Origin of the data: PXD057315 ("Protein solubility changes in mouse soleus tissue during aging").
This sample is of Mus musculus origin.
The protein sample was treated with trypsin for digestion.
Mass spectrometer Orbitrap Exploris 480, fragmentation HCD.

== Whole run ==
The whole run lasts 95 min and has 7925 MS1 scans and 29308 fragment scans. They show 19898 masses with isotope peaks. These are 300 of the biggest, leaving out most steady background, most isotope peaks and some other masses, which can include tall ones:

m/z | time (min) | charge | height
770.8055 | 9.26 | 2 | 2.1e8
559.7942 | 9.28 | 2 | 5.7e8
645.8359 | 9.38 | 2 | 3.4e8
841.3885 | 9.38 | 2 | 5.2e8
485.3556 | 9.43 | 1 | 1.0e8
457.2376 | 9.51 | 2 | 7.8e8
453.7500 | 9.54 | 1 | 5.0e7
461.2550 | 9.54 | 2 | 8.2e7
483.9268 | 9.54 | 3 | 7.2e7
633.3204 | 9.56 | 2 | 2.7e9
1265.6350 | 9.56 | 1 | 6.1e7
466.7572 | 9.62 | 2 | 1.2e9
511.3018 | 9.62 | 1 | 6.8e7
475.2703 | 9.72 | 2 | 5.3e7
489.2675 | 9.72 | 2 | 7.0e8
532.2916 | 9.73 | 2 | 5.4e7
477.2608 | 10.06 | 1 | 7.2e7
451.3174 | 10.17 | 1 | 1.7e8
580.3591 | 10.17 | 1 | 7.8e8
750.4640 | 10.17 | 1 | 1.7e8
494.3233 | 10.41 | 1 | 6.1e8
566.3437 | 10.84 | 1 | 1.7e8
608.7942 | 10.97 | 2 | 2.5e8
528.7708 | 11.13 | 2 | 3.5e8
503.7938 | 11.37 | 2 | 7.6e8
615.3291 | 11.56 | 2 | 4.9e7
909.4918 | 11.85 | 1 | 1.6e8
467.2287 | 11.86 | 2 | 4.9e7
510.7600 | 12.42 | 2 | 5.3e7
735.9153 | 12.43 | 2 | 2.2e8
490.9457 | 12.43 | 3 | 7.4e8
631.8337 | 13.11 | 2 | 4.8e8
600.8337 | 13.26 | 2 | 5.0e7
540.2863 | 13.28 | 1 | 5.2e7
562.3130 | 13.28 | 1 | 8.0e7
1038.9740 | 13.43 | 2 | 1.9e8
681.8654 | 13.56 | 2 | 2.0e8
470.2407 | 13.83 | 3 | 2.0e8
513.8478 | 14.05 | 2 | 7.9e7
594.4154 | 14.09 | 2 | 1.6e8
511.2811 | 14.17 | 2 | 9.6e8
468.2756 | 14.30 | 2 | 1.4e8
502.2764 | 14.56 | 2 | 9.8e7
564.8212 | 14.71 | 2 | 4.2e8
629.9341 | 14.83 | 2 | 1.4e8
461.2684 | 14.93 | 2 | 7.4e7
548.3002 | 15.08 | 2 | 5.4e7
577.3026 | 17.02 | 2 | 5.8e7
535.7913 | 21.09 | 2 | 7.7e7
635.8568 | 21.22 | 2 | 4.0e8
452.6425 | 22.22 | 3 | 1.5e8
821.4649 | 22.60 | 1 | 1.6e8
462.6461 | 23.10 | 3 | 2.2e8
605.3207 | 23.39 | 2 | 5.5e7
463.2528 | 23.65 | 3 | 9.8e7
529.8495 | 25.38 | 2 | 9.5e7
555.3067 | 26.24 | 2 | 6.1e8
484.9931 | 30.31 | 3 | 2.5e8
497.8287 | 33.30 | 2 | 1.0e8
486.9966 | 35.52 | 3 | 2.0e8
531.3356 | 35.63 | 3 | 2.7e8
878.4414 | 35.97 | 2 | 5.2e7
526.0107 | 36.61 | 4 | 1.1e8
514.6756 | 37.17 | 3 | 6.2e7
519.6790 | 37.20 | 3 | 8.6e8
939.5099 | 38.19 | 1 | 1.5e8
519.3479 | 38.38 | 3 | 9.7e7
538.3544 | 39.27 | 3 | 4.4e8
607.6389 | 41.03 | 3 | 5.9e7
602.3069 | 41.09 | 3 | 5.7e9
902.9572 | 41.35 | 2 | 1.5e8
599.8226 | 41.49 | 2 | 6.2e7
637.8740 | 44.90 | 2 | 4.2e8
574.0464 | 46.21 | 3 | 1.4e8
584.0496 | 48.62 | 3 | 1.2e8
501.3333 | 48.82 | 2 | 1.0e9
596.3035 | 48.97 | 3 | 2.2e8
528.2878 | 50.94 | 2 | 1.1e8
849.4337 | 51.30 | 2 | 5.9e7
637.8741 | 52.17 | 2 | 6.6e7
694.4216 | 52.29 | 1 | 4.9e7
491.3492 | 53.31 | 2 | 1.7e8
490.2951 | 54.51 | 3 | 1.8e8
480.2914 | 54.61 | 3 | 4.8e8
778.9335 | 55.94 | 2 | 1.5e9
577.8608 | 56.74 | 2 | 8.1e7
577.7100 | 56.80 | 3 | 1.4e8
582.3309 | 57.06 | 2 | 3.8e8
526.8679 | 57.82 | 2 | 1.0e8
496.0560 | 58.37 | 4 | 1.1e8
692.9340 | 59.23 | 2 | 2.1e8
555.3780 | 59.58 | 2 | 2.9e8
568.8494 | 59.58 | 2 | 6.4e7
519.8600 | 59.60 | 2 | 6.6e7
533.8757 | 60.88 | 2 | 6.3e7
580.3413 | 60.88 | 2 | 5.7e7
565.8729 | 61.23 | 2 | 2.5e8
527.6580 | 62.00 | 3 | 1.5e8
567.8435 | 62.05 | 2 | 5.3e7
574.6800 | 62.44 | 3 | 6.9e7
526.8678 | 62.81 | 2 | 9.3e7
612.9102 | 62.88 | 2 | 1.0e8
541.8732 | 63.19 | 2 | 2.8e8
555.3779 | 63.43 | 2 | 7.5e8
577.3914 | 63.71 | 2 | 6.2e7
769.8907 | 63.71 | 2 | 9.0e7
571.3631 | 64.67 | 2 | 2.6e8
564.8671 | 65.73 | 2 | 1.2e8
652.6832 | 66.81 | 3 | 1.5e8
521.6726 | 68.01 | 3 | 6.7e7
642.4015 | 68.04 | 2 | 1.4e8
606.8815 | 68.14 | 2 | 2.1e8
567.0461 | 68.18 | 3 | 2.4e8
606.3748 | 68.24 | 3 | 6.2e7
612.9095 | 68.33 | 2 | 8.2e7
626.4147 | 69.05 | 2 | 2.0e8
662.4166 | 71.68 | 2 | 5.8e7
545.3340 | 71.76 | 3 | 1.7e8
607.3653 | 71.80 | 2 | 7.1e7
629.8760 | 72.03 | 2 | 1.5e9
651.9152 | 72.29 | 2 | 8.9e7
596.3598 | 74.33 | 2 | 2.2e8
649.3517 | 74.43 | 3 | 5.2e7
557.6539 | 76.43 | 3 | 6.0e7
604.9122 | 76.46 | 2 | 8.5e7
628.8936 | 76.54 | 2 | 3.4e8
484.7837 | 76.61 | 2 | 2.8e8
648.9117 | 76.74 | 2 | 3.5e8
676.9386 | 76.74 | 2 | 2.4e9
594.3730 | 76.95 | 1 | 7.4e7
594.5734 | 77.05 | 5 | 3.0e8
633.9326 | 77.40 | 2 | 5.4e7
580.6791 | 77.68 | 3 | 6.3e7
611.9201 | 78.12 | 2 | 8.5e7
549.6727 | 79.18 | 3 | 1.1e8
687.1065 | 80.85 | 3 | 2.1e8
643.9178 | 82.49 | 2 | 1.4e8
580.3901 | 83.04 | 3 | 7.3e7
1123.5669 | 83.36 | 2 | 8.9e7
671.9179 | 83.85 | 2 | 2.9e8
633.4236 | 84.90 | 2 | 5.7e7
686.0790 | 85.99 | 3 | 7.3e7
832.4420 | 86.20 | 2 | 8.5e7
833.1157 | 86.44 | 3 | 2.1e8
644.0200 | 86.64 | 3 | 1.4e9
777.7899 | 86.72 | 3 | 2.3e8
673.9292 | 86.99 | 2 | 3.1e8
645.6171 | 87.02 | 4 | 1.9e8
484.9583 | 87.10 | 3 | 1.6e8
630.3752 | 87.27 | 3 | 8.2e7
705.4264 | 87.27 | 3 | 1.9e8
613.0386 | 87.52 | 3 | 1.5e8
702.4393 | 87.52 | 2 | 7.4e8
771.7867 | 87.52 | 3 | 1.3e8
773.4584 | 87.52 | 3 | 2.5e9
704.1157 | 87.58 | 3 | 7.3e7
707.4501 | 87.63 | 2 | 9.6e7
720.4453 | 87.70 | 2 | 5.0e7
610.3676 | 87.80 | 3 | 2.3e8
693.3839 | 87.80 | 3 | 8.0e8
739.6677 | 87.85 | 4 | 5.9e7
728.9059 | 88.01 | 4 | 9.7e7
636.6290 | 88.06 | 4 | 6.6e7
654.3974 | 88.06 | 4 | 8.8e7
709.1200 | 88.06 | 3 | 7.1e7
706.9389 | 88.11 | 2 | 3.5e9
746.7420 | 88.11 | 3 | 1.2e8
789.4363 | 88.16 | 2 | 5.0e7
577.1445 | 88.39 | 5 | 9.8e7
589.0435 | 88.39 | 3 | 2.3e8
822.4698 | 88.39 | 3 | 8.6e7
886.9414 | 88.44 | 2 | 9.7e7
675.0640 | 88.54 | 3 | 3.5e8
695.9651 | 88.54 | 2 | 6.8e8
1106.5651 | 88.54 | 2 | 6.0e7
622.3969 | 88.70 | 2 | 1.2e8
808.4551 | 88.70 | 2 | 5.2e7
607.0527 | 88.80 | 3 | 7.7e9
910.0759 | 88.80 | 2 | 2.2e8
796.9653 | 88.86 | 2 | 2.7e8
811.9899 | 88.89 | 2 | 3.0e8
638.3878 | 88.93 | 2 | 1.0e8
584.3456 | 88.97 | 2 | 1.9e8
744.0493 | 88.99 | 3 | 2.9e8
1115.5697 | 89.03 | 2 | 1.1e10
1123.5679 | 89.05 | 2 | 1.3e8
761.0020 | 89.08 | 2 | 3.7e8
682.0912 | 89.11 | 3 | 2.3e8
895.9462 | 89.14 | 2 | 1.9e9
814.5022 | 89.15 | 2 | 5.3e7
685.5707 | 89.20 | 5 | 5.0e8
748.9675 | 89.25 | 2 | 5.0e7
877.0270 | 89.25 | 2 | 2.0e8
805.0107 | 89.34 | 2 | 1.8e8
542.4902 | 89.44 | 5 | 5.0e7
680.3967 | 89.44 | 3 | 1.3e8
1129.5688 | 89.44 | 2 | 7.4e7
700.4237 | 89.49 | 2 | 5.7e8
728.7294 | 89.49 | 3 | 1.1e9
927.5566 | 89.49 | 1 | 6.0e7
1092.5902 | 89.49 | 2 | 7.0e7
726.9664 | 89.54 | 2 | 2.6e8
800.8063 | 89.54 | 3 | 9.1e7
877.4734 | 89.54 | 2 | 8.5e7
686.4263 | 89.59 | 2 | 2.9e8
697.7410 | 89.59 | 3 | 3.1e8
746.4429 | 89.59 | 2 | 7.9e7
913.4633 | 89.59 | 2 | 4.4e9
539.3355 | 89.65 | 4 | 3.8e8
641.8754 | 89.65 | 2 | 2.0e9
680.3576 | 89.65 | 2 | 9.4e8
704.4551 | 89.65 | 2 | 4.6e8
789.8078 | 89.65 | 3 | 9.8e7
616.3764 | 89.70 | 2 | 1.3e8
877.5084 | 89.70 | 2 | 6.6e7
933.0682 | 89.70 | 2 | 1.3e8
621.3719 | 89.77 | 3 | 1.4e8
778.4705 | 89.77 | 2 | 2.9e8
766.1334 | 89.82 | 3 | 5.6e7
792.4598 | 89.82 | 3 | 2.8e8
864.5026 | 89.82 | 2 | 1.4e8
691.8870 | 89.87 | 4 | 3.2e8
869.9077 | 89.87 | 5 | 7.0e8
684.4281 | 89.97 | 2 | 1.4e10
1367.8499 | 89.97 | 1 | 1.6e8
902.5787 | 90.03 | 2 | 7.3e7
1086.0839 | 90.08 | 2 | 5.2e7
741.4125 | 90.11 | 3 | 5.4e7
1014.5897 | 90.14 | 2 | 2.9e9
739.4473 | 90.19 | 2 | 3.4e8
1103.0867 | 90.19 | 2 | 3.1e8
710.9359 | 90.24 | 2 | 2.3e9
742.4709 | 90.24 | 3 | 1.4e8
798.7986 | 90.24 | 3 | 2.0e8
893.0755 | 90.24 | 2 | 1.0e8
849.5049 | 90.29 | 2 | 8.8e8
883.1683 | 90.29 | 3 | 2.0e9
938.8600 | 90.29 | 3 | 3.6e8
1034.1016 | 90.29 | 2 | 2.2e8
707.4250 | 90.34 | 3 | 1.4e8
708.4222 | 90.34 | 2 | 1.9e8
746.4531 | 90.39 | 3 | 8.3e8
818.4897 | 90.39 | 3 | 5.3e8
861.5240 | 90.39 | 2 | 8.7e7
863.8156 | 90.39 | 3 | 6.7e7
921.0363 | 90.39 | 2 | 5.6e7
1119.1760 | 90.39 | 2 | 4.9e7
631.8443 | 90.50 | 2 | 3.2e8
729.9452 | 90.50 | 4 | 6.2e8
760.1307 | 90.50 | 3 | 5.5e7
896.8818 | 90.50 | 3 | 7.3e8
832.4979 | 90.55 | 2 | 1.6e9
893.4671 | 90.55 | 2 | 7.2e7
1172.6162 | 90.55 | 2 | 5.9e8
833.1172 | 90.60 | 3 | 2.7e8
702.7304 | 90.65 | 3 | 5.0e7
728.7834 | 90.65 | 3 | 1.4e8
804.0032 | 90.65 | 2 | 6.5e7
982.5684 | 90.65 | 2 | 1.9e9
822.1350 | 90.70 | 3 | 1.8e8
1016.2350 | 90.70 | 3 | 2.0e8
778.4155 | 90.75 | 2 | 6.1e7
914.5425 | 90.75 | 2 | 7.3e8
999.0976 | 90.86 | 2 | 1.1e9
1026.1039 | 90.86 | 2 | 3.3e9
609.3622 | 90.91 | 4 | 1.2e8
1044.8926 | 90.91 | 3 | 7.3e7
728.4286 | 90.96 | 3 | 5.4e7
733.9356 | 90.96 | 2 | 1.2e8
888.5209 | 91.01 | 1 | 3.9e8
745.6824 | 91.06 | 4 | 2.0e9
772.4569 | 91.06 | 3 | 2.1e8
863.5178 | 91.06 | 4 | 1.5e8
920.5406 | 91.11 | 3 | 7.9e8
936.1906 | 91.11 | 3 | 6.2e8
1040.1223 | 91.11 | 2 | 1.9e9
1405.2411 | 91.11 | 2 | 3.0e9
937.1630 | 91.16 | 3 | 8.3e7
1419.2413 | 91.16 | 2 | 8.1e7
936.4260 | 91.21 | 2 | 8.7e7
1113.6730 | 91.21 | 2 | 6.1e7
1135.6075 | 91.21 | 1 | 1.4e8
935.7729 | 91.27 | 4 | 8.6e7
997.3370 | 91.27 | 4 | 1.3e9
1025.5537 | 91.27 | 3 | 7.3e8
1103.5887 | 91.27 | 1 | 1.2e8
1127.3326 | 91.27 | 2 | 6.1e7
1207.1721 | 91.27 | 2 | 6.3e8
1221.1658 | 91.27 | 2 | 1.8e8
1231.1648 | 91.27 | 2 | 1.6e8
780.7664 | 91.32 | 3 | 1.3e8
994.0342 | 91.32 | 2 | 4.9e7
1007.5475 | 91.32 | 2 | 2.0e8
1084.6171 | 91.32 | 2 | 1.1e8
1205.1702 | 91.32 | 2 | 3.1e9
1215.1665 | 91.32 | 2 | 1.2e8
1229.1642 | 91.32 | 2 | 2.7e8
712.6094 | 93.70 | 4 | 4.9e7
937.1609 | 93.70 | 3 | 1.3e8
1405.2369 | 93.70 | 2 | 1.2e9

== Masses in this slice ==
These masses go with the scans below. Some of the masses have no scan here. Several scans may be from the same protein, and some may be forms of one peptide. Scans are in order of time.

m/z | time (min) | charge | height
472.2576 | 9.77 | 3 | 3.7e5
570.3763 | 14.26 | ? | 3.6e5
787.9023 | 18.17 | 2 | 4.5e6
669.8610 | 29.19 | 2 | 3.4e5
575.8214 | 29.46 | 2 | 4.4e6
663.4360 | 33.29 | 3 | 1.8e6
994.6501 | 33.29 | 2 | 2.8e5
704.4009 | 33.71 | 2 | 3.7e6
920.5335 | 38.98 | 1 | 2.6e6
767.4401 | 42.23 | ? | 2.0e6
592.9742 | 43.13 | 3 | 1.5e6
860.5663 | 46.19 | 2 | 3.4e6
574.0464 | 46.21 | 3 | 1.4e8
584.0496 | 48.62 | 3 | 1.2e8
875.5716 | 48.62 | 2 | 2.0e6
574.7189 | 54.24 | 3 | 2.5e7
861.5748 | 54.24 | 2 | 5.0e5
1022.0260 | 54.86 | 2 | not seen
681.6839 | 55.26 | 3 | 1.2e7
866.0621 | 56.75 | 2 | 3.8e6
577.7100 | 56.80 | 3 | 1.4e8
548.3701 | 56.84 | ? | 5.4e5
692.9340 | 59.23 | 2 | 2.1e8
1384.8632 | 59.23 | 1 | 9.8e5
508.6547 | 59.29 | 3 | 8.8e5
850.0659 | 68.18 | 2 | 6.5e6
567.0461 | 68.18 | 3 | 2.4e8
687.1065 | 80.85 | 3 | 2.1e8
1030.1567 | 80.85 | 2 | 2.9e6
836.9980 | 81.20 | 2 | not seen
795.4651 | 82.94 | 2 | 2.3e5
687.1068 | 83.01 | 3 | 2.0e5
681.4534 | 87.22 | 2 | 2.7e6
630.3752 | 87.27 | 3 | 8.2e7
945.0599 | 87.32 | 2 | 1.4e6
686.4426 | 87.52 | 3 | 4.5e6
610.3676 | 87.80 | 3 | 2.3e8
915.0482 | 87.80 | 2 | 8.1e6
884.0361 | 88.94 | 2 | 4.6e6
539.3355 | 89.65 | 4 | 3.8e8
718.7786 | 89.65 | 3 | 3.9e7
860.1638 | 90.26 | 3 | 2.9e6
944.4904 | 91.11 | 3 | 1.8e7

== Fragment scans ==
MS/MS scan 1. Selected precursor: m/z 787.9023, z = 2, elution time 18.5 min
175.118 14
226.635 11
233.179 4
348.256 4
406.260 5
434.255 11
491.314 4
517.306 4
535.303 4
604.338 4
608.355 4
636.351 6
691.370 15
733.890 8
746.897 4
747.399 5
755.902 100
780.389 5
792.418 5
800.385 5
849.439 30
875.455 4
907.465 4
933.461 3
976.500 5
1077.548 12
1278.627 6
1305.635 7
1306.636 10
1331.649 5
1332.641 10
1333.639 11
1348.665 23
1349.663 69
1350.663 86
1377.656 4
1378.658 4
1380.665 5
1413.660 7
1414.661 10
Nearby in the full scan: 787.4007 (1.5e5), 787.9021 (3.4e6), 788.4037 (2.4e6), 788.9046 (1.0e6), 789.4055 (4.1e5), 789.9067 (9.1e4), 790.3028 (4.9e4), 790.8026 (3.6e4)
Candidates:
1. (tmtpro)-ETTM(ox)TSSTQIR: good
Annotated peaks:
- 175.12: y1
- 517.31: y4
- 604.34: y5
- 691.37: y6
- 792.42: y7
- 434.26: b1
- 535.30: b2
- 636.35: b3
- 875.46: y8-64
- 976.50: y9-64
- 1077.55: y10-64
- 907.47: b6-64
- 406.26: a1
- 608.36: a3
- 755.90: precursor-64^2

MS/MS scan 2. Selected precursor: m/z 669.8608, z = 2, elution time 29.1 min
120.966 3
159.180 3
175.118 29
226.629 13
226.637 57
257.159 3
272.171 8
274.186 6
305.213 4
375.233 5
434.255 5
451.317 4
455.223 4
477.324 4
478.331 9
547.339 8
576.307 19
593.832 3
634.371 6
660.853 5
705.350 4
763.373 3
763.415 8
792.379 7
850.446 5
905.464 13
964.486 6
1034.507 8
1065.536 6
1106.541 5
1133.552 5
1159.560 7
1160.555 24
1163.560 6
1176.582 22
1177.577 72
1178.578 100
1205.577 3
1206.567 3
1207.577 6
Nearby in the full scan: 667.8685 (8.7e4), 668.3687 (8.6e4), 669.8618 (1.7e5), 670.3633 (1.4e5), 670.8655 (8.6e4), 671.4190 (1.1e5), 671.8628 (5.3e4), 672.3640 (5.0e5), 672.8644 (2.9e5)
Candidates:
1. (tmtpro)-ELSESNTVR: firm
Annotated peaks:
- 175.12: y1
- 274.19: y2
- 375.23: y3
- 576.31: y5
- 705.35: y6
- 792.38: y7
- 905.46: y8
- 434.26: b1
- 547.34: b2
- 634.37: b3
- 763.42: b4
- 850.45: b5
- 964.49: b6
- 1065.54: b7
- 257.16: y2-17
- 660.85: precursor-18^2
- 305.21: cleaved tag

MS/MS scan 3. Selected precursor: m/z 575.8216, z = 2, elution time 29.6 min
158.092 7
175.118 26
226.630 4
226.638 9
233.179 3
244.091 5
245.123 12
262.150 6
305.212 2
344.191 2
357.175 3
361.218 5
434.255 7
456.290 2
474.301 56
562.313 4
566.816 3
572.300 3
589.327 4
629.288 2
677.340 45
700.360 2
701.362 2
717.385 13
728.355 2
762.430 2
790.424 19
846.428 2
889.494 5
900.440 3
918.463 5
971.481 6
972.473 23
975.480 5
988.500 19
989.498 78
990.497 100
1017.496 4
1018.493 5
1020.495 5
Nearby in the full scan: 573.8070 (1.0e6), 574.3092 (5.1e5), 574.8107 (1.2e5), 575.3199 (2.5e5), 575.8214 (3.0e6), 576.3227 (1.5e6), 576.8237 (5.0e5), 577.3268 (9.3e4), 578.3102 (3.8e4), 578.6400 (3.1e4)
Candidates:
1. (tmtpro)-EQDLVSR: firm
Annotated peaks:
- 175.12: y1
- 262.15: y2
- 361.22: y3
- 474.30: y4
- 589.33: y5
- 717.39: y6
- 434.26: b1
- 562.31: b2
- 677.34: b3
- 790.42: b4
- 889.49: b5
- 158.09: y1-17
- 245.12: y2-17
- 344.19: y3-17
- 456.29: y4-18
- 572.30: y5-17
- 700.36: y6-17
- 762.43: a4
- 566.82: precursor-18^2
- 244.09: QD internal
- 357.18: QDL internal
- 305.21: cleaved tag

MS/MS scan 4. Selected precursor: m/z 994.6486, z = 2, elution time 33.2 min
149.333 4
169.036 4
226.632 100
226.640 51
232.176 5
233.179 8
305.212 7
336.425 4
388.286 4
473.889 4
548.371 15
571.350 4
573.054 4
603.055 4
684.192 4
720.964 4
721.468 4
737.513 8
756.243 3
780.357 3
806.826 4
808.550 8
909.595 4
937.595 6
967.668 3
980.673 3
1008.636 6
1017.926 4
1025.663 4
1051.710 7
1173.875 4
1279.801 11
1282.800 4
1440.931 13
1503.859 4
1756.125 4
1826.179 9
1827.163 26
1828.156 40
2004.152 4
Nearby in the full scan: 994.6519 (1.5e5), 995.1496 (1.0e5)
Candidates:
1. (tmtpro)-K(tmtpro)AEAK(tmtpro)PK(tmtpro): firm
Annotated peaks:
- 548.37: y2
- 980.67: y3
- 1051.71: y4
- 737.51: b1
- 808.55: b2
- 937.60: b3
- 1008.64: b4
- 1440.93: b5
- 720.96: b5^2
- 909.60: a3
- 305.21: cleaved tag
- 721.47: b5^2 isotope

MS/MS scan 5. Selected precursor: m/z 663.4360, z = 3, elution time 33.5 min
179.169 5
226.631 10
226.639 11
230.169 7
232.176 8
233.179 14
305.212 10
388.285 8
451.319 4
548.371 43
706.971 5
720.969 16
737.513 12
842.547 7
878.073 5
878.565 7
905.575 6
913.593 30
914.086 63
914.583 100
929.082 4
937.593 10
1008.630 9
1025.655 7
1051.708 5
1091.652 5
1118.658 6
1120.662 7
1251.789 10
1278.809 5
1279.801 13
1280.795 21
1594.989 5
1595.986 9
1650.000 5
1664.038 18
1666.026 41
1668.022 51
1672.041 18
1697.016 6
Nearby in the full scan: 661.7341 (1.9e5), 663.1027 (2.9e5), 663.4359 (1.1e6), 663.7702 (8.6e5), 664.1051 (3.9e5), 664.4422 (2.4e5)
The same neutral mass as scan 4, in a different charge state and at about the same time. The peaks in common include that scan's b1, b3, b4, b5^2, y2 and y4.
Candidates:
1. (tmtpro)-K(tmtpro)AEAK(tmtpro)PK(tmtpro): firm
Annotated peaks:
- 451.32: y1
- 548.37: y2
- 1051.71: y4
- 1251.79: y6
- 737.51: b1
- 937.59: b3
- 1008.63: b4
- 720.97: b5^2
- 305.21: cleaved tag

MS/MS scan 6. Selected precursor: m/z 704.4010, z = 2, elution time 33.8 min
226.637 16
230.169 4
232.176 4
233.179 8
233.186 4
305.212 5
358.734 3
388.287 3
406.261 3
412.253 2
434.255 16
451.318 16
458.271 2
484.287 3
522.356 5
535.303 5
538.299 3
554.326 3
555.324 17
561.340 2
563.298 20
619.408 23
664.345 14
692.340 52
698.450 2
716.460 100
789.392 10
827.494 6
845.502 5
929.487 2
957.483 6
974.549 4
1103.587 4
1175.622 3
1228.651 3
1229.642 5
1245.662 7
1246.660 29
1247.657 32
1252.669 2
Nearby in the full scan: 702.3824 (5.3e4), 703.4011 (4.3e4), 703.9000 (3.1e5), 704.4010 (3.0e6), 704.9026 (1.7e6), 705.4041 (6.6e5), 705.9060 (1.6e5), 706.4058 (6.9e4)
Candidates:
1. (tmtpro)-EEEPPAK(tmtpro): firm
Annotated peaks:
- 451.32: y1
- 522.36: y2
- 619.41: y3
- 716.46: y4
- 358.73: y4^2
- 845.50: y5
- 974.55: y6
- 434.26: b1
- 563.30: b2
- 692.34: b3
- 789.39: b4
- 957.48: b6
- 698.45: y4-18
- 827.49: y5-18
- 406.26: a1
- 535.30: a2
- 664.35: a3
- 929.49: a6
- 305.21: cleaved tag

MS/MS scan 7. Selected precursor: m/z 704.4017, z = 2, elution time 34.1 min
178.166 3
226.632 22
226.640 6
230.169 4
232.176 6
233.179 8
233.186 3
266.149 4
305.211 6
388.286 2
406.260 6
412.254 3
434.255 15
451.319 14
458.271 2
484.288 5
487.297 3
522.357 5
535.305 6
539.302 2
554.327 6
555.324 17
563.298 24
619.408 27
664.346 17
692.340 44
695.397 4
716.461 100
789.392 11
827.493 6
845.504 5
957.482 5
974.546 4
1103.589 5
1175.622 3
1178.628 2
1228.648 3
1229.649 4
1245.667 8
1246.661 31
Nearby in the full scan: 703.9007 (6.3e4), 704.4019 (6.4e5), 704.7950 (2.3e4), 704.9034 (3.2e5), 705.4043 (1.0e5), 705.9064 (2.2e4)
Same precursor as scan 6 and at about the same time. Shared peaks include that scan's b4, b6, y1, y2, y3, y4, y5 and y6.
Candidates:
1. (tmtpro)-EEEPPAK(tmtpro): firm
Annotated peaks:
- 451.32: y1
- 522.36: y2
- 619.41: y3
- 716.46: y4
- 845.50: y5
- 974.55: y6
- 434.26: b1
- 563.30: b2
- 692.34: b3
- 789.39: b4
- 957.48: b6
- 827.49: y5-18
- 406.26: a1
- 535.31: a2
- 664.35: a3
- 695.40: precursor-18^2
- 266.15: PPA internal
- 305.21: cleaved tag

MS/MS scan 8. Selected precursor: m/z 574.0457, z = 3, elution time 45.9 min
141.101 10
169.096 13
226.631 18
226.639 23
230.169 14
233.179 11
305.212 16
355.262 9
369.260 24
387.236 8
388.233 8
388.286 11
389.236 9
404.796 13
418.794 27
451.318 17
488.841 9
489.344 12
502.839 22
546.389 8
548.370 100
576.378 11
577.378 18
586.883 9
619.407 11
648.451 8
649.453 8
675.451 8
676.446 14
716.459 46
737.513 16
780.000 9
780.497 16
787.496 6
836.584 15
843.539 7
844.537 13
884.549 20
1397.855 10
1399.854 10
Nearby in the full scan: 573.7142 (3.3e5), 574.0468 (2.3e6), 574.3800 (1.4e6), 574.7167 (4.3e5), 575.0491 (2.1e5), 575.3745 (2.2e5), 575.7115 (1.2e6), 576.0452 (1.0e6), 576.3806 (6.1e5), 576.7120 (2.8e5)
Candidates:
1. (tmtpro)-K(tmtpro)VPAPAPK(tmtpro): firm
Annotated peaks:
- 451.32: y1
- 548.37: y2
- 619.41: y3
- 716.46: y4
- 787.50: y5
- 884.55: y6
- 737.51: b1
- 369.26: b1^2
- 836.58: b2
- 418.79: b2^2
- 502.84: b4^2
- 586.88: b6^2
- 141.10: PA-28 internal
- 169.10: PA internal
- 305.21: cleaved tag

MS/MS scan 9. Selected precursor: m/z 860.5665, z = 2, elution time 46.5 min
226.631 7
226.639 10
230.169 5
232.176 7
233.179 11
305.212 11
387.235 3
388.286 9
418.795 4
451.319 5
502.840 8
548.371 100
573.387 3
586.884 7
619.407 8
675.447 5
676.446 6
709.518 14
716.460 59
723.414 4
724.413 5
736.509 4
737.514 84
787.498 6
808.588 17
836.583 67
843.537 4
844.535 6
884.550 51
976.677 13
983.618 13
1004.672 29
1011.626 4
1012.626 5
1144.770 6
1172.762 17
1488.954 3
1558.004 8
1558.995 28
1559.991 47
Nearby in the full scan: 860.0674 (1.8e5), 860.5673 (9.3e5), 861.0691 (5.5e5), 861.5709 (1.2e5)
The same neutral mass as scan 8, at another charge. Shared peaks include scan 8's b4^2, b6^2, y1, y2, y3, y4, y5 and y6.
Candidates:
1. (tmtpro)-K(tmtpro)VPAPAPK(tmtpro): firm
Annotated peaks:
- 451.32: y1
- 548.37: y2
- 619.41: y3
- 716.46: y4
- 787.50: y5
- 884.55: y6
- 983.62: y7
- 737.51: b1
- 836.58: b2
- 1004.67: b4
- 502.84: b4^2
- 1172.76: b6
- 586.88: b6^2
- 709.52: a1
- 808.59: a2
- 976.68: a4
- 1144.77: a6
- 305.21: cleaved tag

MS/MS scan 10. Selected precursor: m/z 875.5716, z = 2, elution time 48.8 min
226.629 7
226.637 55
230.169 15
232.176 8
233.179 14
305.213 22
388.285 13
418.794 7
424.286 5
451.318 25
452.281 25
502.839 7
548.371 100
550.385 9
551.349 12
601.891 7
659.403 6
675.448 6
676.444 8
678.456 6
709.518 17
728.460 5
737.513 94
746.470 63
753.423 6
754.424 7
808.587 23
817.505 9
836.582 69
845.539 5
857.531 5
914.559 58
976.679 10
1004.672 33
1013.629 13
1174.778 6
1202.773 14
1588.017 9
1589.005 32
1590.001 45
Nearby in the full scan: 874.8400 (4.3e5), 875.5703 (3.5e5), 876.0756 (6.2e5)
Candidates:
1. (tmtpro)-K(tmtpro)VPAPTPK(tmtpro): firm
Annotated peaks:
- 451.32: y1
- 548.37: y2
- 746.47: y4
- 817.51: y5
- 914.56: y6
- 1013.63: y7
- 737.51: b1
- 836.58: b2
- 1004.67: b4
- 502.84: b4^2
- 1202.77: b6
- 601.89: b6^2
- 728.46: y4-18
- 709.52: a1
- 808.59: a2
- 976.68: a4
- 1174.78: a6
- 305.21: cleaved tag

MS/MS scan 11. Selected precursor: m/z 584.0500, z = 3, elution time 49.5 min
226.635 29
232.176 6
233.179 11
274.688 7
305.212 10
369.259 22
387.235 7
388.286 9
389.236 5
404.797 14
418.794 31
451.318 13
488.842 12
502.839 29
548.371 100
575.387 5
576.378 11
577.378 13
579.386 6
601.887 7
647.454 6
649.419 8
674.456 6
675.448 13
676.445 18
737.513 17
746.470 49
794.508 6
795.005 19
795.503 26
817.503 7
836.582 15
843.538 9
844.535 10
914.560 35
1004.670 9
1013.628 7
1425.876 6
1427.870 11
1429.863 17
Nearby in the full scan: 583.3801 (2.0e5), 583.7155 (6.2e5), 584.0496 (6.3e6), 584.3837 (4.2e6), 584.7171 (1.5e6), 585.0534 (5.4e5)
Same neutral mass as scan 10, in a different charge state. Recurring here: that scan's b4^2, b6^2, y1, y2, y4, y5, y6 and y7.
Candidates:
1. (tmtpro)-K(tmtpro)VPAPTPK(tmtpro): firm
Annotated peaks:
- 451.32: y1
- 548.37: y2
- 274.69: y2^2
- 649.42: y3
- 746.47: y4
- 817.50: y5
- 914.56: y6
- 1013.63: y7
- 737.51: b1
- 369.26: b1^2
- 836.58: b2
- 418.79: b2^2
- 1004.67: b4
- 502.84: b4^2
- 601.89: b6^2
- 305.21: cleaved tag

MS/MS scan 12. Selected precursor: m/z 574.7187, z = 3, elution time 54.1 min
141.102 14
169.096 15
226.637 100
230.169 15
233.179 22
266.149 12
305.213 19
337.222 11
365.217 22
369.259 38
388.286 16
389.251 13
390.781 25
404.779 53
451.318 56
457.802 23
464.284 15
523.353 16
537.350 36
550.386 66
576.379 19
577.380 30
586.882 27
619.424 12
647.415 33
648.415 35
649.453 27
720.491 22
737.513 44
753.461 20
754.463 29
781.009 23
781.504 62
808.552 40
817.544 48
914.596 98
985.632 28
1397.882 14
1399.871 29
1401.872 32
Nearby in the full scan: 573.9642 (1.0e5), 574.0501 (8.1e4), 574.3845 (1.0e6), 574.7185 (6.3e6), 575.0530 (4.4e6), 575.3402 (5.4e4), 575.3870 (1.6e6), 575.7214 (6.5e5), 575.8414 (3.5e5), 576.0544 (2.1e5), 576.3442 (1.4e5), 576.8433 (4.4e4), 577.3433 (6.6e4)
Candidates:
1. (tmtpro)-K(tmtpro)APPAVVK(tmtpro): firm
Annotated peaks:
- 451.32: y1
- 550.39: y2
- 649.45: y3
- 720.49: y4
- 817.54: y5
- 914.60: y6
- 457.80: y6^2
- 985.63: y7
- 737.51: b1
- 369.26: b1^2
- 808.55: b2
- 404.78: b2^2
- 537.35: b5^2
- 586.88: b6^2
- 141.10: AP-28 internal
- 169.10: AP internal
- 266.15: APP internal
- 365.22: PPAV internal
- 464.28: PPAVV internal
- 305.21: cleaved tag

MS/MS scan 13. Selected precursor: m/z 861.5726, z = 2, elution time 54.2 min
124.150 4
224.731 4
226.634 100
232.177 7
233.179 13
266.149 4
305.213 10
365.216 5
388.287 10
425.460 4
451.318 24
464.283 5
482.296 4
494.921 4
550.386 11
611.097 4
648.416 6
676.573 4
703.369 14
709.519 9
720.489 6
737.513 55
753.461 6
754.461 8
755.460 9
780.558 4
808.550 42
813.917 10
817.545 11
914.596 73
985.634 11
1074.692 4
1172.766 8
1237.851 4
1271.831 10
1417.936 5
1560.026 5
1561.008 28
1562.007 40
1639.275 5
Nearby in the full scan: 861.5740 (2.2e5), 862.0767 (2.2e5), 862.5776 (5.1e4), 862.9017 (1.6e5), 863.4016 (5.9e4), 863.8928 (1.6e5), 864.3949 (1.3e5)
Same neutral mass as scan 12, in a different charge state and at about the same time. The peaks in common include that scan's b1, b2, y1, y2, y4, y5, y6 and y7.
Candidates:
1. (tmtpro)-K(tmtpro)APPAVVK(tmtpro): firm
Annotated peaks:
- 451.32: y1
- 550.39: y2
- 720.49: y4
- 817.55: y5
- 914.60: y6
- 985.63: y7
- 737.51: b1
- 808.55: b2
- 1172.77: b6
- 1271.83: b7
- 709.52: a1
- 780.56: a2
- 266.15: APP internal
- 365.22: PPAV internal
- 464.28: PPAVV internal
- 305.21: cleaved tag

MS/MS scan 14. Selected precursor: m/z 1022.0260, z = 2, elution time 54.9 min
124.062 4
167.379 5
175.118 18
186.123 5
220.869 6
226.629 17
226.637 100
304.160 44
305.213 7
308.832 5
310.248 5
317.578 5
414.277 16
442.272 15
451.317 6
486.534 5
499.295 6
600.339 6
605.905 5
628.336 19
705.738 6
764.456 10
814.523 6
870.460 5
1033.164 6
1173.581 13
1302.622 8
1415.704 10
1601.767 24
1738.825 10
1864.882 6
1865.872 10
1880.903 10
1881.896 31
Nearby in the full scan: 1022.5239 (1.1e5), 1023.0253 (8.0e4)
Candidates:
1. (tmtpro)-HGEIESNVNLQVDER: firm
Annotated peaks:
- 175.12: y1
- 304.16: y2
- 1173.58: y10
- 1302.62: y11
- 1415.70: y12
- 1601.77: y14
- 442.27: b1
- 499.30: b2
- 628.34: b3
- 870.46: b5
- 414.28: a1
- 600.34: a3
- 305.21: cleaved tag

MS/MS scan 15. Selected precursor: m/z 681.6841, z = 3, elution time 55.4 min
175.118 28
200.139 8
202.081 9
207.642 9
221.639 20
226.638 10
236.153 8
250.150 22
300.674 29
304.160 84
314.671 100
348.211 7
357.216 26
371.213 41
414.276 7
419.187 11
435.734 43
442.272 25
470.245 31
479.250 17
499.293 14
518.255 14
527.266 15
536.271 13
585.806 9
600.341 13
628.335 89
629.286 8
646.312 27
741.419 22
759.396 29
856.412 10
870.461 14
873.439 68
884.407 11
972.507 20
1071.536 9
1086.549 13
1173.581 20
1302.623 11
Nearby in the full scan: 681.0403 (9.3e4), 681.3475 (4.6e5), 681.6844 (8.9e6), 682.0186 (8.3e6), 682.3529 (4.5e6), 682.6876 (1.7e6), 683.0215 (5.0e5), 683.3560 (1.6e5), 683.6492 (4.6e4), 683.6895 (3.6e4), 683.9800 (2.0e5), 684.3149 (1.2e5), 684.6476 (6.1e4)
Same neutral mass as scan 14, in a different charge state. Recurring here: that scan's b1, b2, b3, b5, y1, y2, y10 and y11.
Candidates:
1. (tmtpro)-HGEIESNVNLQVDER: firm
Annotated peaks:
- 175.12: y1
- 304.16: y2
- 419.19: y3
- 518.26: y4
- 646.31: y5
- 759.40: y6
- 873.44: y7
- 972.51: y8
- 1086.55: y9
- 1173.58: y10
- 1302.62: y11
- 442.27: b1
- 221.64: b1^2
- 499.29: b2
- 250.15: b2^2
- 628.34: b3
- 314.67: b3^2
- 741.42: b4
- 371.21: b4^2
- 870.46: b5
- 435.73: b5^2
- 479.25: b6^2
- 1071.54: b7
- 536.27: b7^2
- 585.81: b8^2
- 629.29: y5-17
- 856.41: y7-17
- 470.25: b6-18^2
- 527.27: b7-18^2
- 414.28: a1
- 600.34: a3
- 202.08: SN internal

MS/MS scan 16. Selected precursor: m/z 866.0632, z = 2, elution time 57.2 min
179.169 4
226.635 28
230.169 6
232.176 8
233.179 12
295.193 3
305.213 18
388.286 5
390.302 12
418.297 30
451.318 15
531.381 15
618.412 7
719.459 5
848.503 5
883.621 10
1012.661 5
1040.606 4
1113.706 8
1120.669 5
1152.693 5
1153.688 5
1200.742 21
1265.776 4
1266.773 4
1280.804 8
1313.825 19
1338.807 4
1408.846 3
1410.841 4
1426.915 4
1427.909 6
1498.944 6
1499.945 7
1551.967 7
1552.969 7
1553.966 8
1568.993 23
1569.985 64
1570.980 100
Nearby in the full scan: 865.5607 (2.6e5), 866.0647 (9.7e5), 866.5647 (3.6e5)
Candidates:
1. (tmtpro)-IISTEK(tmtpro)K(tmtpro): firm
Annotated peaks:
- 451.32: y1
- 883.62: y2
- 1012.66: y3
- 1113.71: y4
- 1200.74: y5
- 1313.83: y6
- 418.30: b1
- 531.38: b2
- 618.41: b3
- 719.46: b4
- 848.50: b5
- 1280.80: b6
- 390.30: a1
- 305.21: cleaved tag

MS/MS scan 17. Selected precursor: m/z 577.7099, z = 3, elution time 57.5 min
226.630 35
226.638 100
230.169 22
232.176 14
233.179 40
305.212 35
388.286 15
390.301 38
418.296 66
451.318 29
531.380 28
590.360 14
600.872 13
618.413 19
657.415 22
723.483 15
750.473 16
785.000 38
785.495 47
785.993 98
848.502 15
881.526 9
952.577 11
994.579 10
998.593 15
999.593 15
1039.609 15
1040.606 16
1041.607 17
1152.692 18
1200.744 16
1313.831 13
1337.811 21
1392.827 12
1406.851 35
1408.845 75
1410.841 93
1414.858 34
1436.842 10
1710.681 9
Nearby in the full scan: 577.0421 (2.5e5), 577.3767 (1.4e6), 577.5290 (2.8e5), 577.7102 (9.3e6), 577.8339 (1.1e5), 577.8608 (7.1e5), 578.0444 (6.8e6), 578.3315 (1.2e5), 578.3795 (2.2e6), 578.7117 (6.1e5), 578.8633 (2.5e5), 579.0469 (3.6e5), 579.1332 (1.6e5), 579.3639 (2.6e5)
Same neutral mass as scan 16, in a different charge state and at about the same time. The peaks in common include that scan's b1, b2, b3, b5, y1, y5 and y6.
Candidates:
1. (tmtpro)-IISTEK(tmtpro)K(tmtpro): good
Annotated peaks:
- 451.32: y1
- 1200.74: y5
- 600.87: y5^2
- 1313.83: y6
- 657.42: y6^2
- 418.30: b1
- 531.38: b2
- 618.41: b3
- 848.50: b5
- 390.30: a1
- 305.21: cleaved tag

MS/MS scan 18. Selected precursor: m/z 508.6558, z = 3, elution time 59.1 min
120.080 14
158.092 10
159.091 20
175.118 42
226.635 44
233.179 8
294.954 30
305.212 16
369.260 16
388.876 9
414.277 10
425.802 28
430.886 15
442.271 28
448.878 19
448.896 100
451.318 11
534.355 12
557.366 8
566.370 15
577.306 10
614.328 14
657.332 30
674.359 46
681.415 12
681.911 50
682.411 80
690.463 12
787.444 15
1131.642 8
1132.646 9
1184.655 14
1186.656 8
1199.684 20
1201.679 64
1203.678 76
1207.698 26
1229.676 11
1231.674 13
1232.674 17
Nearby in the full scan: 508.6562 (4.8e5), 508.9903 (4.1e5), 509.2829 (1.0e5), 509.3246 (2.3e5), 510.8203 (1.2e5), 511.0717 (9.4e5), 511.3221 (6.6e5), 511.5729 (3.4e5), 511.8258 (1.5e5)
Candidates:
1. (tmtpro)-K(tmtpro)LPPSFAR: firm
Annotated peaks:
- 175.12: y1
- 577.31: y5
- 674.36: y6
- 787.44: y7
- 369.26: b1^2
- 425.80: b2^2
- 566.37: b5^2
- 158.09: y1-17
- 657.33: y6-17
- 557.37: b5-18^2
- 120.08: imm. F
- 305.21: cleaved tag

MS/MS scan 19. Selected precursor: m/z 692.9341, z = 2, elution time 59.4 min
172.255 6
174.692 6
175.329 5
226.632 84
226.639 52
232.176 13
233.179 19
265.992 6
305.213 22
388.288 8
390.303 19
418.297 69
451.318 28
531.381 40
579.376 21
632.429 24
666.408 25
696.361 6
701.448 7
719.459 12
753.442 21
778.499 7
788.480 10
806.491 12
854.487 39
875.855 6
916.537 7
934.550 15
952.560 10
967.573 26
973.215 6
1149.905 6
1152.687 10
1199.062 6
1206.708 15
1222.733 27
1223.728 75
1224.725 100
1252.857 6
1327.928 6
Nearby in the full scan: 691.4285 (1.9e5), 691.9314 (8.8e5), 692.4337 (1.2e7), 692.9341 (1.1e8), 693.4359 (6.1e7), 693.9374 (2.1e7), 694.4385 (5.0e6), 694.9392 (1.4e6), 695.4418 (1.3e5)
Candidates:
1. (tmtpro)-LLTSSQK(tmtpro): firm
Annotated peaks:
- 451.32: y1
- 579.38: y2
- 666.41: y3
- 753.44: y4
- 854.49: y5
- 967.57: y6
- 418.30: b1
- 531.38: b2
- 632.43: b3
- 719.46: b4
- 806.49: b5
- 934.55: b6
- 701.45: b4-18
- 788.48: b5-18
- 916.54: b6-18
- 390.30: a1
- 778.50: a5
- 305.21: cleaved tag

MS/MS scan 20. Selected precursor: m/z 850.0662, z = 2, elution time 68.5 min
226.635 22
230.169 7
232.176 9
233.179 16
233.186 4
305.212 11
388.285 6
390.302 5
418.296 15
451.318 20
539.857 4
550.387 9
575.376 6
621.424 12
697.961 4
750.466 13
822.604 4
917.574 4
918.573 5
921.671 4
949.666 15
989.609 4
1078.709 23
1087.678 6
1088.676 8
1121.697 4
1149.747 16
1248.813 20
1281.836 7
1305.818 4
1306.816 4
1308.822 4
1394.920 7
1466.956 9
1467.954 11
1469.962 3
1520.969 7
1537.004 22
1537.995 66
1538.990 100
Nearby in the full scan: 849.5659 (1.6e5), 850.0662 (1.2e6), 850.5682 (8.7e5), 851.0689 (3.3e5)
Candidates:
1. (tmtpro)-LK(tmtpro)VEAVK(tmtpro): good
Annotated peaks:
- 451.32: y1
- 550.39: y2
- 621.42: y3
- 750.47: y4
- 1281.84: y6
- 418.30: b1
- 949.67: b3
- 1078.71: b4
- 539.86: b4^2
- 1149.75: b5
- 575.38: b5^2
- 1248.81: b6
- 390.30: a1
- 822.60: a2
- 921.67: a3
- 305.21: cleaved tag

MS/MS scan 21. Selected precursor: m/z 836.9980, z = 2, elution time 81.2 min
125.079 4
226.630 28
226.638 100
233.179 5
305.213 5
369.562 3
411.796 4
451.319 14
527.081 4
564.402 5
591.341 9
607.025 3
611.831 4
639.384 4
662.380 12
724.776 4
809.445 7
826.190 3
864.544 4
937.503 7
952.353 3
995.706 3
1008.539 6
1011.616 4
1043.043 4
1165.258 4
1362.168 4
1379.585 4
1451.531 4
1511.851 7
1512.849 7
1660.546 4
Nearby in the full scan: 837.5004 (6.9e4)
Candidates:
1. (tmtpro)-GGTAAFQATLK(tmtpro): firm
Annotated peaks:
- 451.32: y1
- 564.40: y2
- 864.54: y5
- 1011.62: y6
- 591.34: b4
- 662.38: b5
- 809.45: b6
- 937.50: b7
- 1008.54: b8
- 305.21: cleaved tag

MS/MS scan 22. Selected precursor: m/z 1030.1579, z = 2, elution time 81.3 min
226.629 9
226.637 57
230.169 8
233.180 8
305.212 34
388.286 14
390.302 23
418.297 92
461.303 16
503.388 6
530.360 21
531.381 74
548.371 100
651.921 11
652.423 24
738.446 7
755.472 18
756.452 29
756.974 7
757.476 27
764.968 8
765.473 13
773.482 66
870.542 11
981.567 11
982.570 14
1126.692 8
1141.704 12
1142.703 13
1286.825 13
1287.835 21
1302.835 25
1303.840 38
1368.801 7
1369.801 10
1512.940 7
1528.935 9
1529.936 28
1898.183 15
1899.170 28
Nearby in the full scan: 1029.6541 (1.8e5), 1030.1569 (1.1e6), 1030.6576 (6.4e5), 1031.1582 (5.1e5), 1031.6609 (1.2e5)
Candidates:
1. (tmtpro)-LLPEPK(tmtpro)PQPK(tmtpro): firm
Annotated peaks:
- 548.37: y2
- 773.48: y4
- 1302.84: y6
- 651.92: y6^2
- 1528.94: y8
- 764.97: y8^2
- 418.30: b1
- 531.38: b2
- 757.48: b4
- 1286.83: b6
- 530.36: y2-18
- 755.47: y4-18
- 756.45: y4-17
- 390.30: a1
- 503.39: a2
- 981.57: PEPK(tmtpro)PQ internal
- 305.21: cleaved tag
- 765.47: y8^2 isotope
- 1303.84: y6 isotope

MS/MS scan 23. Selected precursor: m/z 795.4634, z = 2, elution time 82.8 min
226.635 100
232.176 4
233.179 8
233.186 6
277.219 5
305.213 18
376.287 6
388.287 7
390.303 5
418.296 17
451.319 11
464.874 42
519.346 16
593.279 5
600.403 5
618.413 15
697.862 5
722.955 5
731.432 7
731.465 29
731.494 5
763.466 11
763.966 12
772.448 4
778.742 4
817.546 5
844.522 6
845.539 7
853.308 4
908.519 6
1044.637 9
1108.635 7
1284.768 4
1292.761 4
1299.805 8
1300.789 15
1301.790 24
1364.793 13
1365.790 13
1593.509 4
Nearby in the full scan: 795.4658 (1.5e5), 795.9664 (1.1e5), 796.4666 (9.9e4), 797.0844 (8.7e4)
Candidates:
1. (tmtpro)-LTVLNM(ox)M(ox)K(tmtpro): firm
Annotated peaks:
- 451.32: y1
- 418.30: b1
- 519.35: b2
- 618.41: b3
- 731.49: b4
- 845.54: b5
- 908.52: y5-64
- 1108.64: y7-64
- 600.40: b3-18
- 390.30: a1
- 817.55: a5
- 763.47: precursor-64^2
- 305.21: cleaved tag
- 763.97: precursor-64^2 isotope

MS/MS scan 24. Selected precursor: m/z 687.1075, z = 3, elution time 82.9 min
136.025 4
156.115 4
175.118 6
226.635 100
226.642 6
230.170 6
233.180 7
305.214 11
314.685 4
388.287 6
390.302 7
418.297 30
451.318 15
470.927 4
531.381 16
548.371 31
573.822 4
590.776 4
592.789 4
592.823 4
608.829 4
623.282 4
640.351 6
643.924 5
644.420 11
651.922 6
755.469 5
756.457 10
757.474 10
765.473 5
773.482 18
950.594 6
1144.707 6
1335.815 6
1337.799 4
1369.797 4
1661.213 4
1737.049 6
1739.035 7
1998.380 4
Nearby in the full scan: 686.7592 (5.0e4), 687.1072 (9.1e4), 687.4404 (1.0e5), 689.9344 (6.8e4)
Same neutral mass as scan 22, at another charge, but 2 min later. Recurring here: scan 22's b1, b2, b4, y2, y4 and y6^2.
Candidates:
1. (tmtpro)-LLPEPK(tmtpro)PQPK(tmtpro): firm
Annotated peaks:
- 451.32: y1
- 548.37: y2
- 773.48: y4
- 651.92: y6^2
- 418.30: b1
- 531.38: b2
- 757.47: b4
- 643.92: b6^2
- 755.47: y4-18
- 756.46: y4-17
- 390.30: a1
- 305.21: cleaved tag

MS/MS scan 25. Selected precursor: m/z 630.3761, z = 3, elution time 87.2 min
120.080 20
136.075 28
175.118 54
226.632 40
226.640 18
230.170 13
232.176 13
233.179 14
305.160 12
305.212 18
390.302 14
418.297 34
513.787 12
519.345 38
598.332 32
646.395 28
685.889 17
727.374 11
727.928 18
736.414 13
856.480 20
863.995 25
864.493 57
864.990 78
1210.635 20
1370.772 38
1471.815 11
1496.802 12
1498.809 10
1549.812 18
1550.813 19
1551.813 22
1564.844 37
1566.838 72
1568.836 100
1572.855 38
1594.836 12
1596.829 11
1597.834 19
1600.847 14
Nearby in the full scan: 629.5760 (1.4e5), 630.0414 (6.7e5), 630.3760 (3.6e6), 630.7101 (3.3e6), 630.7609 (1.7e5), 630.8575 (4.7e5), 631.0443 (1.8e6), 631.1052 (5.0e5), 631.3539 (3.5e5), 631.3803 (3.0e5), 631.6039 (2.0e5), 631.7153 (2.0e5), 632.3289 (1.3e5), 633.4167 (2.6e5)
Candidates:
1. (tmtpro)-LTPNK(tmtpro)EYIFR: firm
Annotated peaks:
- 175.12: y1
- 598.33: y4
- 727.37: y5
- 1370.77: y8
- 685.89: y8^2
- 1471.82: y9
- 736.41: y9^2
- 418.30: b1
- 519.35: b2
- 646.40: b6^2
- 727.93: b7^2
- 305.16: y2-17
- 390.30: a1
- 120.08: imm. F
- 136.08: imm. Y
- 305.21: cleaved tag

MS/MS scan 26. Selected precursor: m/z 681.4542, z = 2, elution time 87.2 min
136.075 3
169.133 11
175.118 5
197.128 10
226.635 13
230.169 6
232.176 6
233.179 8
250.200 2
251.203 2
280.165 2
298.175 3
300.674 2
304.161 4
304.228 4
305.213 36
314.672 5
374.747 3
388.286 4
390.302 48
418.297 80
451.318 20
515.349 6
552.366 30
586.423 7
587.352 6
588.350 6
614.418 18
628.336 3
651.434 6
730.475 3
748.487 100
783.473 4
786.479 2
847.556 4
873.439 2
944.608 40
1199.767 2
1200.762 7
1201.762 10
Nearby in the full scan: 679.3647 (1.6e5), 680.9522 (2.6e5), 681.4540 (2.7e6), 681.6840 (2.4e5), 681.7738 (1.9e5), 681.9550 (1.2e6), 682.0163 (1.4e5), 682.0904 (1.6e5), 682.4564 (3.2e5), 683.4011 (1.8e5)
Candidates:
1. (tmtpro)-IPVPVTK(tmtpro): firm
Annotated peaks:
- 451.32: y1
- 552.37: y2
- 651.43: y3
- 748.49: y4
- 374.75: y4^2
- 847.56: y5
- 944.61: y6
- 418.30: b1
- 515.35: b2
- 614.42: b3
- 730.48: y4-18
- 390.30: a1
- 586.42: a3
- 169.13: PV-28 internal
- 197.13: PV internal
- 280.17: PVT-18 internal
- 298.18: PVT internal
- 305.21: cleaved tag

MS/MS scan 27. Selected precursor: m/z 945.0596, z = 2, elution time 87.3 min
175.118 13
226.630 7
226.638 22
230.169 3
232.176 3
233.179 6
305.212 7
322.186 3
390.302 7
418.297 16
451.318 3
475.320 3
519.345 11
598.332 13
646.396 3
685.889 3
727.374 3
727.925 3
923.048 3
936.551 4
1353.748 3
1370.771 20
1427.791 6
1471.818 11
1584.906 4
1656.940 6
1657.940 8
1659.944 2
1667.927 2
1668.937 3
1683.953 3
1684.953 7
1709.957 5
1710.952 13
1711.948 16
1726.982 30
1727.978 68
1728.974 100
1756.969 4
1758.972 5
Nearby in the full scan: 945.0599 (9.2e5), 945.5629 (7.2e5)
The same neutral mass as scan 25, in a different charge state and at about the same time. Shared peaks include that scan's b6^2, b7^2, y1, y4, y5, y8, y8^2 and y9.
Candidates:
1. (tmtpro)-LTPNK(tmtpro)EYIFR: firm
Annotated peaks:
- 175.12: y1
- 322.19: y2
- 598.33: y4
- 727.37: y5
- 1370.77: y8
- 685.89: y8^2
- 1471.82: y9
- 418.30: b1
- 519.35: b2
- 646.40: b6^2
- 727.93: b7^2
- 1353.75: y8-17
- 390.30: a1
- 936.55: precursor-17^2
- 305.21: cleaved tag

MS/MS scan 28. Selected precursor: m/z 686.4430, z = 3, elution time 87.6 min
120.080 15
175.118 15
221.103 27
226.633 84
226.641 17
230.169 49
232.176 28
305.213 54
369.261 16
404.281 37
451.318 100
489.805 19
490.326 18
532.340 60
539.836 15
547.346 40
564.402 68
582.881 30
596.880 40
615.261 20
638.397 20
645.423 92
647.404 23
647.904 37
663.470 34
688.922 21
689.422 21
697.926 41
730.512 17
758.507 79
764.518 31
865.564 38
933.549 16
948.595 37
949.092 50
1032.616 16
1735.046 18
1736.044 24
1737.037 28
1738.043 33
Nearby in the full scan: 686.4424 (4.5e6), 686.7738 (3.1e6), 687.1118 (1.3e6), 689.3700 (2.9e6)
Candidates:
1. (tmtpro)-K(tmtpro)IENVTTVLK(tmtpro): firm
Annotated peaks:
- 451.32: y1
- 564.40: y2
- 663.47: y3
- 764.52: y4
- 865.56: y5
- 369.26: b1^2
- 490.33: b3^2
- 547.35: b4^2
- 596.88: b5^2
- 647.40: b6^2
- 697.93: b7^2
- 638.40: b6-18^2
- 688.92: b7-18^2
- 305.21: cleaved tag
- 689.42: b7-18^2 isotope

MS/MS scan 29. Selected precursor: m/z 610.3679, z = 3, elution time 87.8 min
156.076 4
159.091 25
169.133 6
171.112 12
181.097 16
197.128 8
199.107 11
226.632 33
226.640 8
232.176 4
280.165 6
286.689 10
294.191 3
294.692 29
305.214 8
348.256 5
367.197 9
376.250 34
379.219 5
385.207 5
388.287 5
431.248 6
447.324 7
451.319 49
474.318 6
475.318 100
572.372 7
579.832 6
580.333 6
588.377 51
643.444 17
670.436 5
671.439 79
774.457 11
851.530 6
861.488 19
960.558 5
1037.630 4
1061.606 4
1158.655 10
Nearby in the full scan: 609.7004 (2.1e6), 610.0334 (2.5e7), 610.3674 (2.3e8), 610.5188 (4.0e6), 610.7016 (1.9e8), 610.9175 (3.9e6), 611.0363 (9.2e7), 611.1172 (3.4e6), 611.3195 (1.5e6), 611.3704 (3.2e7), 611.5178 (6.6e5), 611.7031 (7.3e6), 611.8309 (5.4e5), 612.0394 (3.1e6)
Candidates:
1. (tmtpro)-AVPVPTVSWHK(tmtpro): firm
Annotated peaks:
- 451.32: y1
- 588.38: y2
- 294.69: y2^2
- 774.46: y3
- 861.49: y4
- 431.25: y4^2
- 960.56: y5
- 1061.61: y6
- 1158.66: y7
- 579.83: y7^2
- 376.25: b1
- 475.32: b2
- 572.37: b3
- 671.44: b4
- 379.22: y3-17^2
- 851.53: b6-18
- 1037.63: b8-18
- 348.26: a1
- 447.32: a2
- 643.44: a4
- 169.13: VP-28 internal
- 171.11: PT-28 internal
- 181.10: PT-18 internal
- 197.13: VP internal
- 199.11: PT internal
- 385.21: PTVS internal
- 159.09: imm. W
- 305.21: cleaved tag
- 580.33: y7^2 isotope

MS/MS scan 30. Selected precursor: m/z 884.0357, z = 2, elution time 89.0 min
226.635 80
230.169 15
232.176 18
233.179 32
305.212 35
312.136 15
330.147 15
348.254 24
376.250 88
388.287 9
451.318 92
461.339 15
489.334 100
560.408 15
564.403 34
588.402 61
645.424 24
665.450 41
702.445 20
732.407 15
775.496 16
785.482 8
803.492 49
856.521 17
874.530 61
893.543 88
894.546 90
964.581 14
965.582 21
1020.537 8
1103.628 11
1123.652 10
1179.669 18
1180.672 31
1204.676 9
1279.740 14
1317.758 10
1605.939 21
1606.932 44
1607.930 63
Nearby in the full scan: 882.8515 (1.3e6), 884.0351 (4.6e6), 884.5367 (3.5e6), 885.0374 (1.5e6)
Candidates:
1. (tmtpro)-ALVGGTAPMTIK(tmtpro): firm
Annotated peaks:
- 451.32: y1
- 564.40: y2
- 665.45: y3
- 893.54: y5
- 964.58: y6
- 1179.67: y9
- 376.25: b1
- 489.33: b2
- 588.40: b3
- 645.42: b4
- 702.45: b5
- 803.49: b6
- 874.53: b7
- 785.48: b6-18
- 856.52: b7-18
- 348.25: a1
- 461.34: a2
- 560.41: a3
- 775.50: a6
- 312.14: PMT-18 internal
- 330.15: PMT internal
- 305.21: cleaved tag
- 894.55: y5 isotope

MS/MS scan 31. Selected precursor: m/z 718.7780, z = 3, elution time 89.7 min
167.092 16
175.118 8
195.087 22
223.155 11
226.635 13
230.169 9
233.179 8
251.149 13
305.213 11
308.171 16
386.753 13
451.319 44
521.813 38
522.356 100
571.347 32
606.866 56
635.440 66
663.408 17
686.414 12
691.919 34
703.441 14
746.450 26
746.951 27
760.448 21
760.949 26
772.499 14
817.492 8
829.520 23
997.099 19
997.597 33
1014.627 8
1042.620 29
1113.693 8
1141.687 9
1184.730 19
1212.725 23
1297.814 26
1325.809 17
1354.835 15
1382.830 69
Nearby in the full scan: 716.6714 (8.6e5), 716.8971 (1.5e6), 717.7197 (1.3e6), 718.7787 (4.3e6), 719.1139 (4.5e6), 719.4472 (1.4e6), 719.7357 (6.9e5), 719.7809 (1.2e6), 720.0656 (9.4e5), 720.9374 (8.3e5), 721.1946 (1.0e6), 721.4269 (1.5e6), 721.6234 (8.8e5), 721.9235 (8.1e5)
Candidates:
1. (tmtpro)-RIEPLEVALGHLAK(tmtpro): firm
Annotated peaks:
- 451.32: y1
- 522.36: y2
- 635.44: y3
- 772.50: y4
- 386.75: y4^2
- 829.52: y5
- 1354.84: y10
- 703.44: b3
- 1042.62: b6
- 521.81: b6^2
- 1141.69: b7
- 571.35: b7^2
- 1212.73: b8
- 606.87: b8^2
- 1325.81: b9
- 663.41: b9^2
- 1382.83: b10
- 691.92: b10^2
- 760.45: b11^2
- 686.41: b3-17
- 1014.63: a6
- 1113.69: a7
- 1184.73: a8
- 1297.81: a9
- 167.09: GH-28 internal
- 195.09: GH internal
- 223.16: HL-28 internal
- 251.15: HL internal
- 308.17: LGH internal
- 305.21: cleaved tag
- 760.95: b11^2 isotope

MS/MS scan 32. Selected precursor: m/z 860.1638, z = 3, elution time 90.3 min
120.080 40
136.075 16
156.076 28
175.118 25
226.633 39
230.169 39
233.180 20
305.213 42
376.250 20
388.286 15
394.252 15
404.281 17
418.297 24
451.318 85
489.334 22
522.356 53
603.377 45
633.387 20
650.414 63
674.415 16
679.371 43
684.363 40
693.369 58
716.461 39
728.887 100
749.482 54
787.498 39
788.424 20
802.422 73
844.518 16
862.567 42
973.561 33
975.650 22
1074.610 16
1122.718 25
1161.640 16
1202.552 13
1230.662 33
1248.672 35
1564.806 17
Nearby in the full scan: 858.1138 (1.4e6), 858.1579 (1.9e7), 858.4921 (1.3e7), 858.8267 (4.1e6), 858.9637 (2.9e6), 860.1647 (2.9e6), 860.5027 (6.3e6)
Candidates:
1. (tmtpro)-AINIAGETSSHAFLLVQAK(tmtpro): firm
Annotated peaks:
- 451.32: y1
- 522.36: y2
- 650.41: y3
- 749.48: y4
- 862.57: y5
- 975.65: y6
- 1122.72: y7
- 376.25: b1
- 489.33: b2
- 603.38: b3
- 716.46: b4
- 787.50: b5
- 844.52: b6
- 973.56: b7
- 1074.61: b8
- 1161.64: b9
- 1248.67: b10
- 693.37: b11^2
- 728.89: b12^2
- 802.42: b13^2
- 633.39: y3-17
- 1230.66: b10-18
- 684.36: b11-18^2
- 120.08: imm. F
- 305.21: cleaved tag

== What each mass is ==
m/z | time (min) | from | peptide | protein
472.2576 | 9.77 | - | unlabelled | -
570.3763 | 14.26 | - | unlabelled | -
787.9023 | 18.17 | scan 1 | (tmtpro)-ETTM(ox)TSSTQIR | Ttn
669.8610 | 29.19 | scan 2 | (tmtpro)-ELSESNTVR | Ttn
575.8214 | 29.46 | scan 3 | (tmtpro)-EQDLVSR | Ttn
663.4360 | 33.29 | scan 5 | (tmtpro)-K(tmtpro)AEAK(tmtpro)PK(tmtpro) | Ttn
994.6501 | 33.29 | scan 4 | (tmtpro)-K(tmtpro)AEAK(tmtpro)PK(tmtpro) | Ttn
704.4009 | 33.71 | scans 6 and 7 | (tmtpro)-EEEPPAK(tmtpro) | Ttn (or a close relative)
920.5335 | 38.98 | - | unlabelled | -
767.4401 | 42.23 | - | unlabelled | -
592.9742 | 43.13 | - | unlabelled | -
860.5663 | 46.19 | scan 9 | (tmtpro)-K(tmtpro)VPAPAPK(tmtpro) | Ttn
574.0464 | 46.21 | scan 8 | (tmtpro)-K(tmtpro)VPAPAPK(tmtpro) | Ttn
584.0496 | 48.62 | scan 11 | (tmtpro)-K(tmtpro)VPAPTPK(tmtpro) | Ttn
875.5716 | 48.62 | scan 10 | (tmtpro)-K(tmtpro)VPAPTPK(tmtpro) | Ttn
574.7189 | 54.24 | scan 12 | (tmtpro)-K(tmtpro)APPAVVK(tmtpro) | Ttn
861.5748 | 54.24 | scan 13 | (tmtpro)-K(tmtpro)APPAVVK(tmtpro) | Ttn
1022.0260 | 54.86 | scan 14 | (tmtpro)-HGEIESNVNLQVDER | Ttn
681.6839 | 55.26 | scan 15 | (tmtpro)-HGEIESNVNLQVDER | Ttn
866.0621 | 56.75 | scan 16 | (tmtpro)-IISTEK(tmtpro)K(tmtpro) | Ttn
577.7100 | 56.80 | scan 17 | (tmtpro)-IISTEK(tmtpro)K(tmtpro) | Ttn
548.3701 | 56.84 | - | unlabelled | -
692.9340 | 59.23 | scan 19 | (tmtpro)-LLTSSQK(tmtpro) | Ttn
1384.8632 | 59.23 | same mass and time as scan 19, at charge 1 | (tmtpro)-LLTSSQK(tmtpro) | Ttn
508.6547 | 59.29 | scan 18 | (tmtpro)-K(tmtpro)LPPSFAR | Ttn
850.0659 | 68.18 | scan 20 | (tmtpro)-LK(tmtpro)VEAVK(tmtpro) | Ttn
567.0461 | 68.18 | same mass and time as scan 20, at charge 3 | (tmtpro)-LK(tmtpro)VEAVK(tmtpro) | Ttn
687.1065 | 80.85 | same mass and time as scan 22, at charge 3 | (tmtpro)-LLPEPK(tmtpro)PQPK(tmtpro) | Ttn
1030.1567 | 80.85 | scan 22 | (tmtpro)-LLPEPK(tmtpro)PQPK(tmtpro) | Ttn
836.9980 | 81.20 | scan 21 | (tmtpro)-GGTAAFQATLK(tmtpro) | Ttn
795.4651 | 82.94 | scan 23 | (tmtpro)-LTVLNM(ox)M(ox)K(tmtpro) | Ttn
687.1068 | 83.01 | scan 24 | (tmtpro)-LLPEPK(tmtpro)PQPK(tmtpro) | Ttn
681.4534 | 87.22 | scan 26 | (tmtpro)-IPVPVTK(tmtpro) | Ttn
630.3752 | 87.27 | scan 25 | (tmtpro)-LTPNK(tmtpro)EYIFR | Ttn
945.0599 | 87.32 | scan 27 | (tmtpro)-LTPNK(tmtpro)EYIFR | Ttn
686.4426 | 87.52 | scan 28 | (tmtpro)-K(tmtpro)IENVTTVLK(tmtpro) | Ttn
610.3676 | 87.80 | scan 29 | (tmtpro)-AVPVPTVSWHK(tmtpro) | Ttn
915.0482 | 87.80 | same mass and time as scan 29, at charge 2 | (tmtpro)-AVPVPTVSWHK(tmtpro) | Ttn
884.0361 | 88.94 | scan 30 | (tmtpro)-ALVGGTAPMTIK(tmtpro) | Ttn
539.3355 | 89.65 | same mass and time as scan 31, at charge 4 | (tmtpro)-RIEPLEVALGHLAK(tmtpro) | Ttn
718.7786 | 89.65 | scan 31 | (tmtpro)-RIEPLEVALGHLAK(tmtpro) | Ttn
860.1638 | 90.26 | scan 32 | (tmtpro)-AINIAGETSSHAFLLVQAK(tmtpro) | Ttn
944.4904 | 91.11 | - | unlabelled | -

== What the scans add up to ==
- Scans 1, 2, 3, 4, 5, 6, 7, 8, 9, 10, 11, 12, 13, 14, 15, 16, 17, 18, 19, 20, 21, 22, 23, 24, 25, 26, 27, 28, 29, 30, 31 and 32: 23 peptides of Titin (Ttn, A2ASS6). These scans cover residues 360-370, 623-629, 2159-2177, 2595-2602, 2708-2714, 4349-4362, 4665-4673, 5388-5398, 5526-5532, 5677-5688, 5941-5950, 6631-6637, 8001-8008, 9421-9435, 10244-10250, 10467-10474, 10558-10564, 10948-10955, 12368-12375, 12726-12735, 12846-12852, 15636-15645 and 16201-16211 of its 35213 residues. 1 of the peptides could also come from a close relative.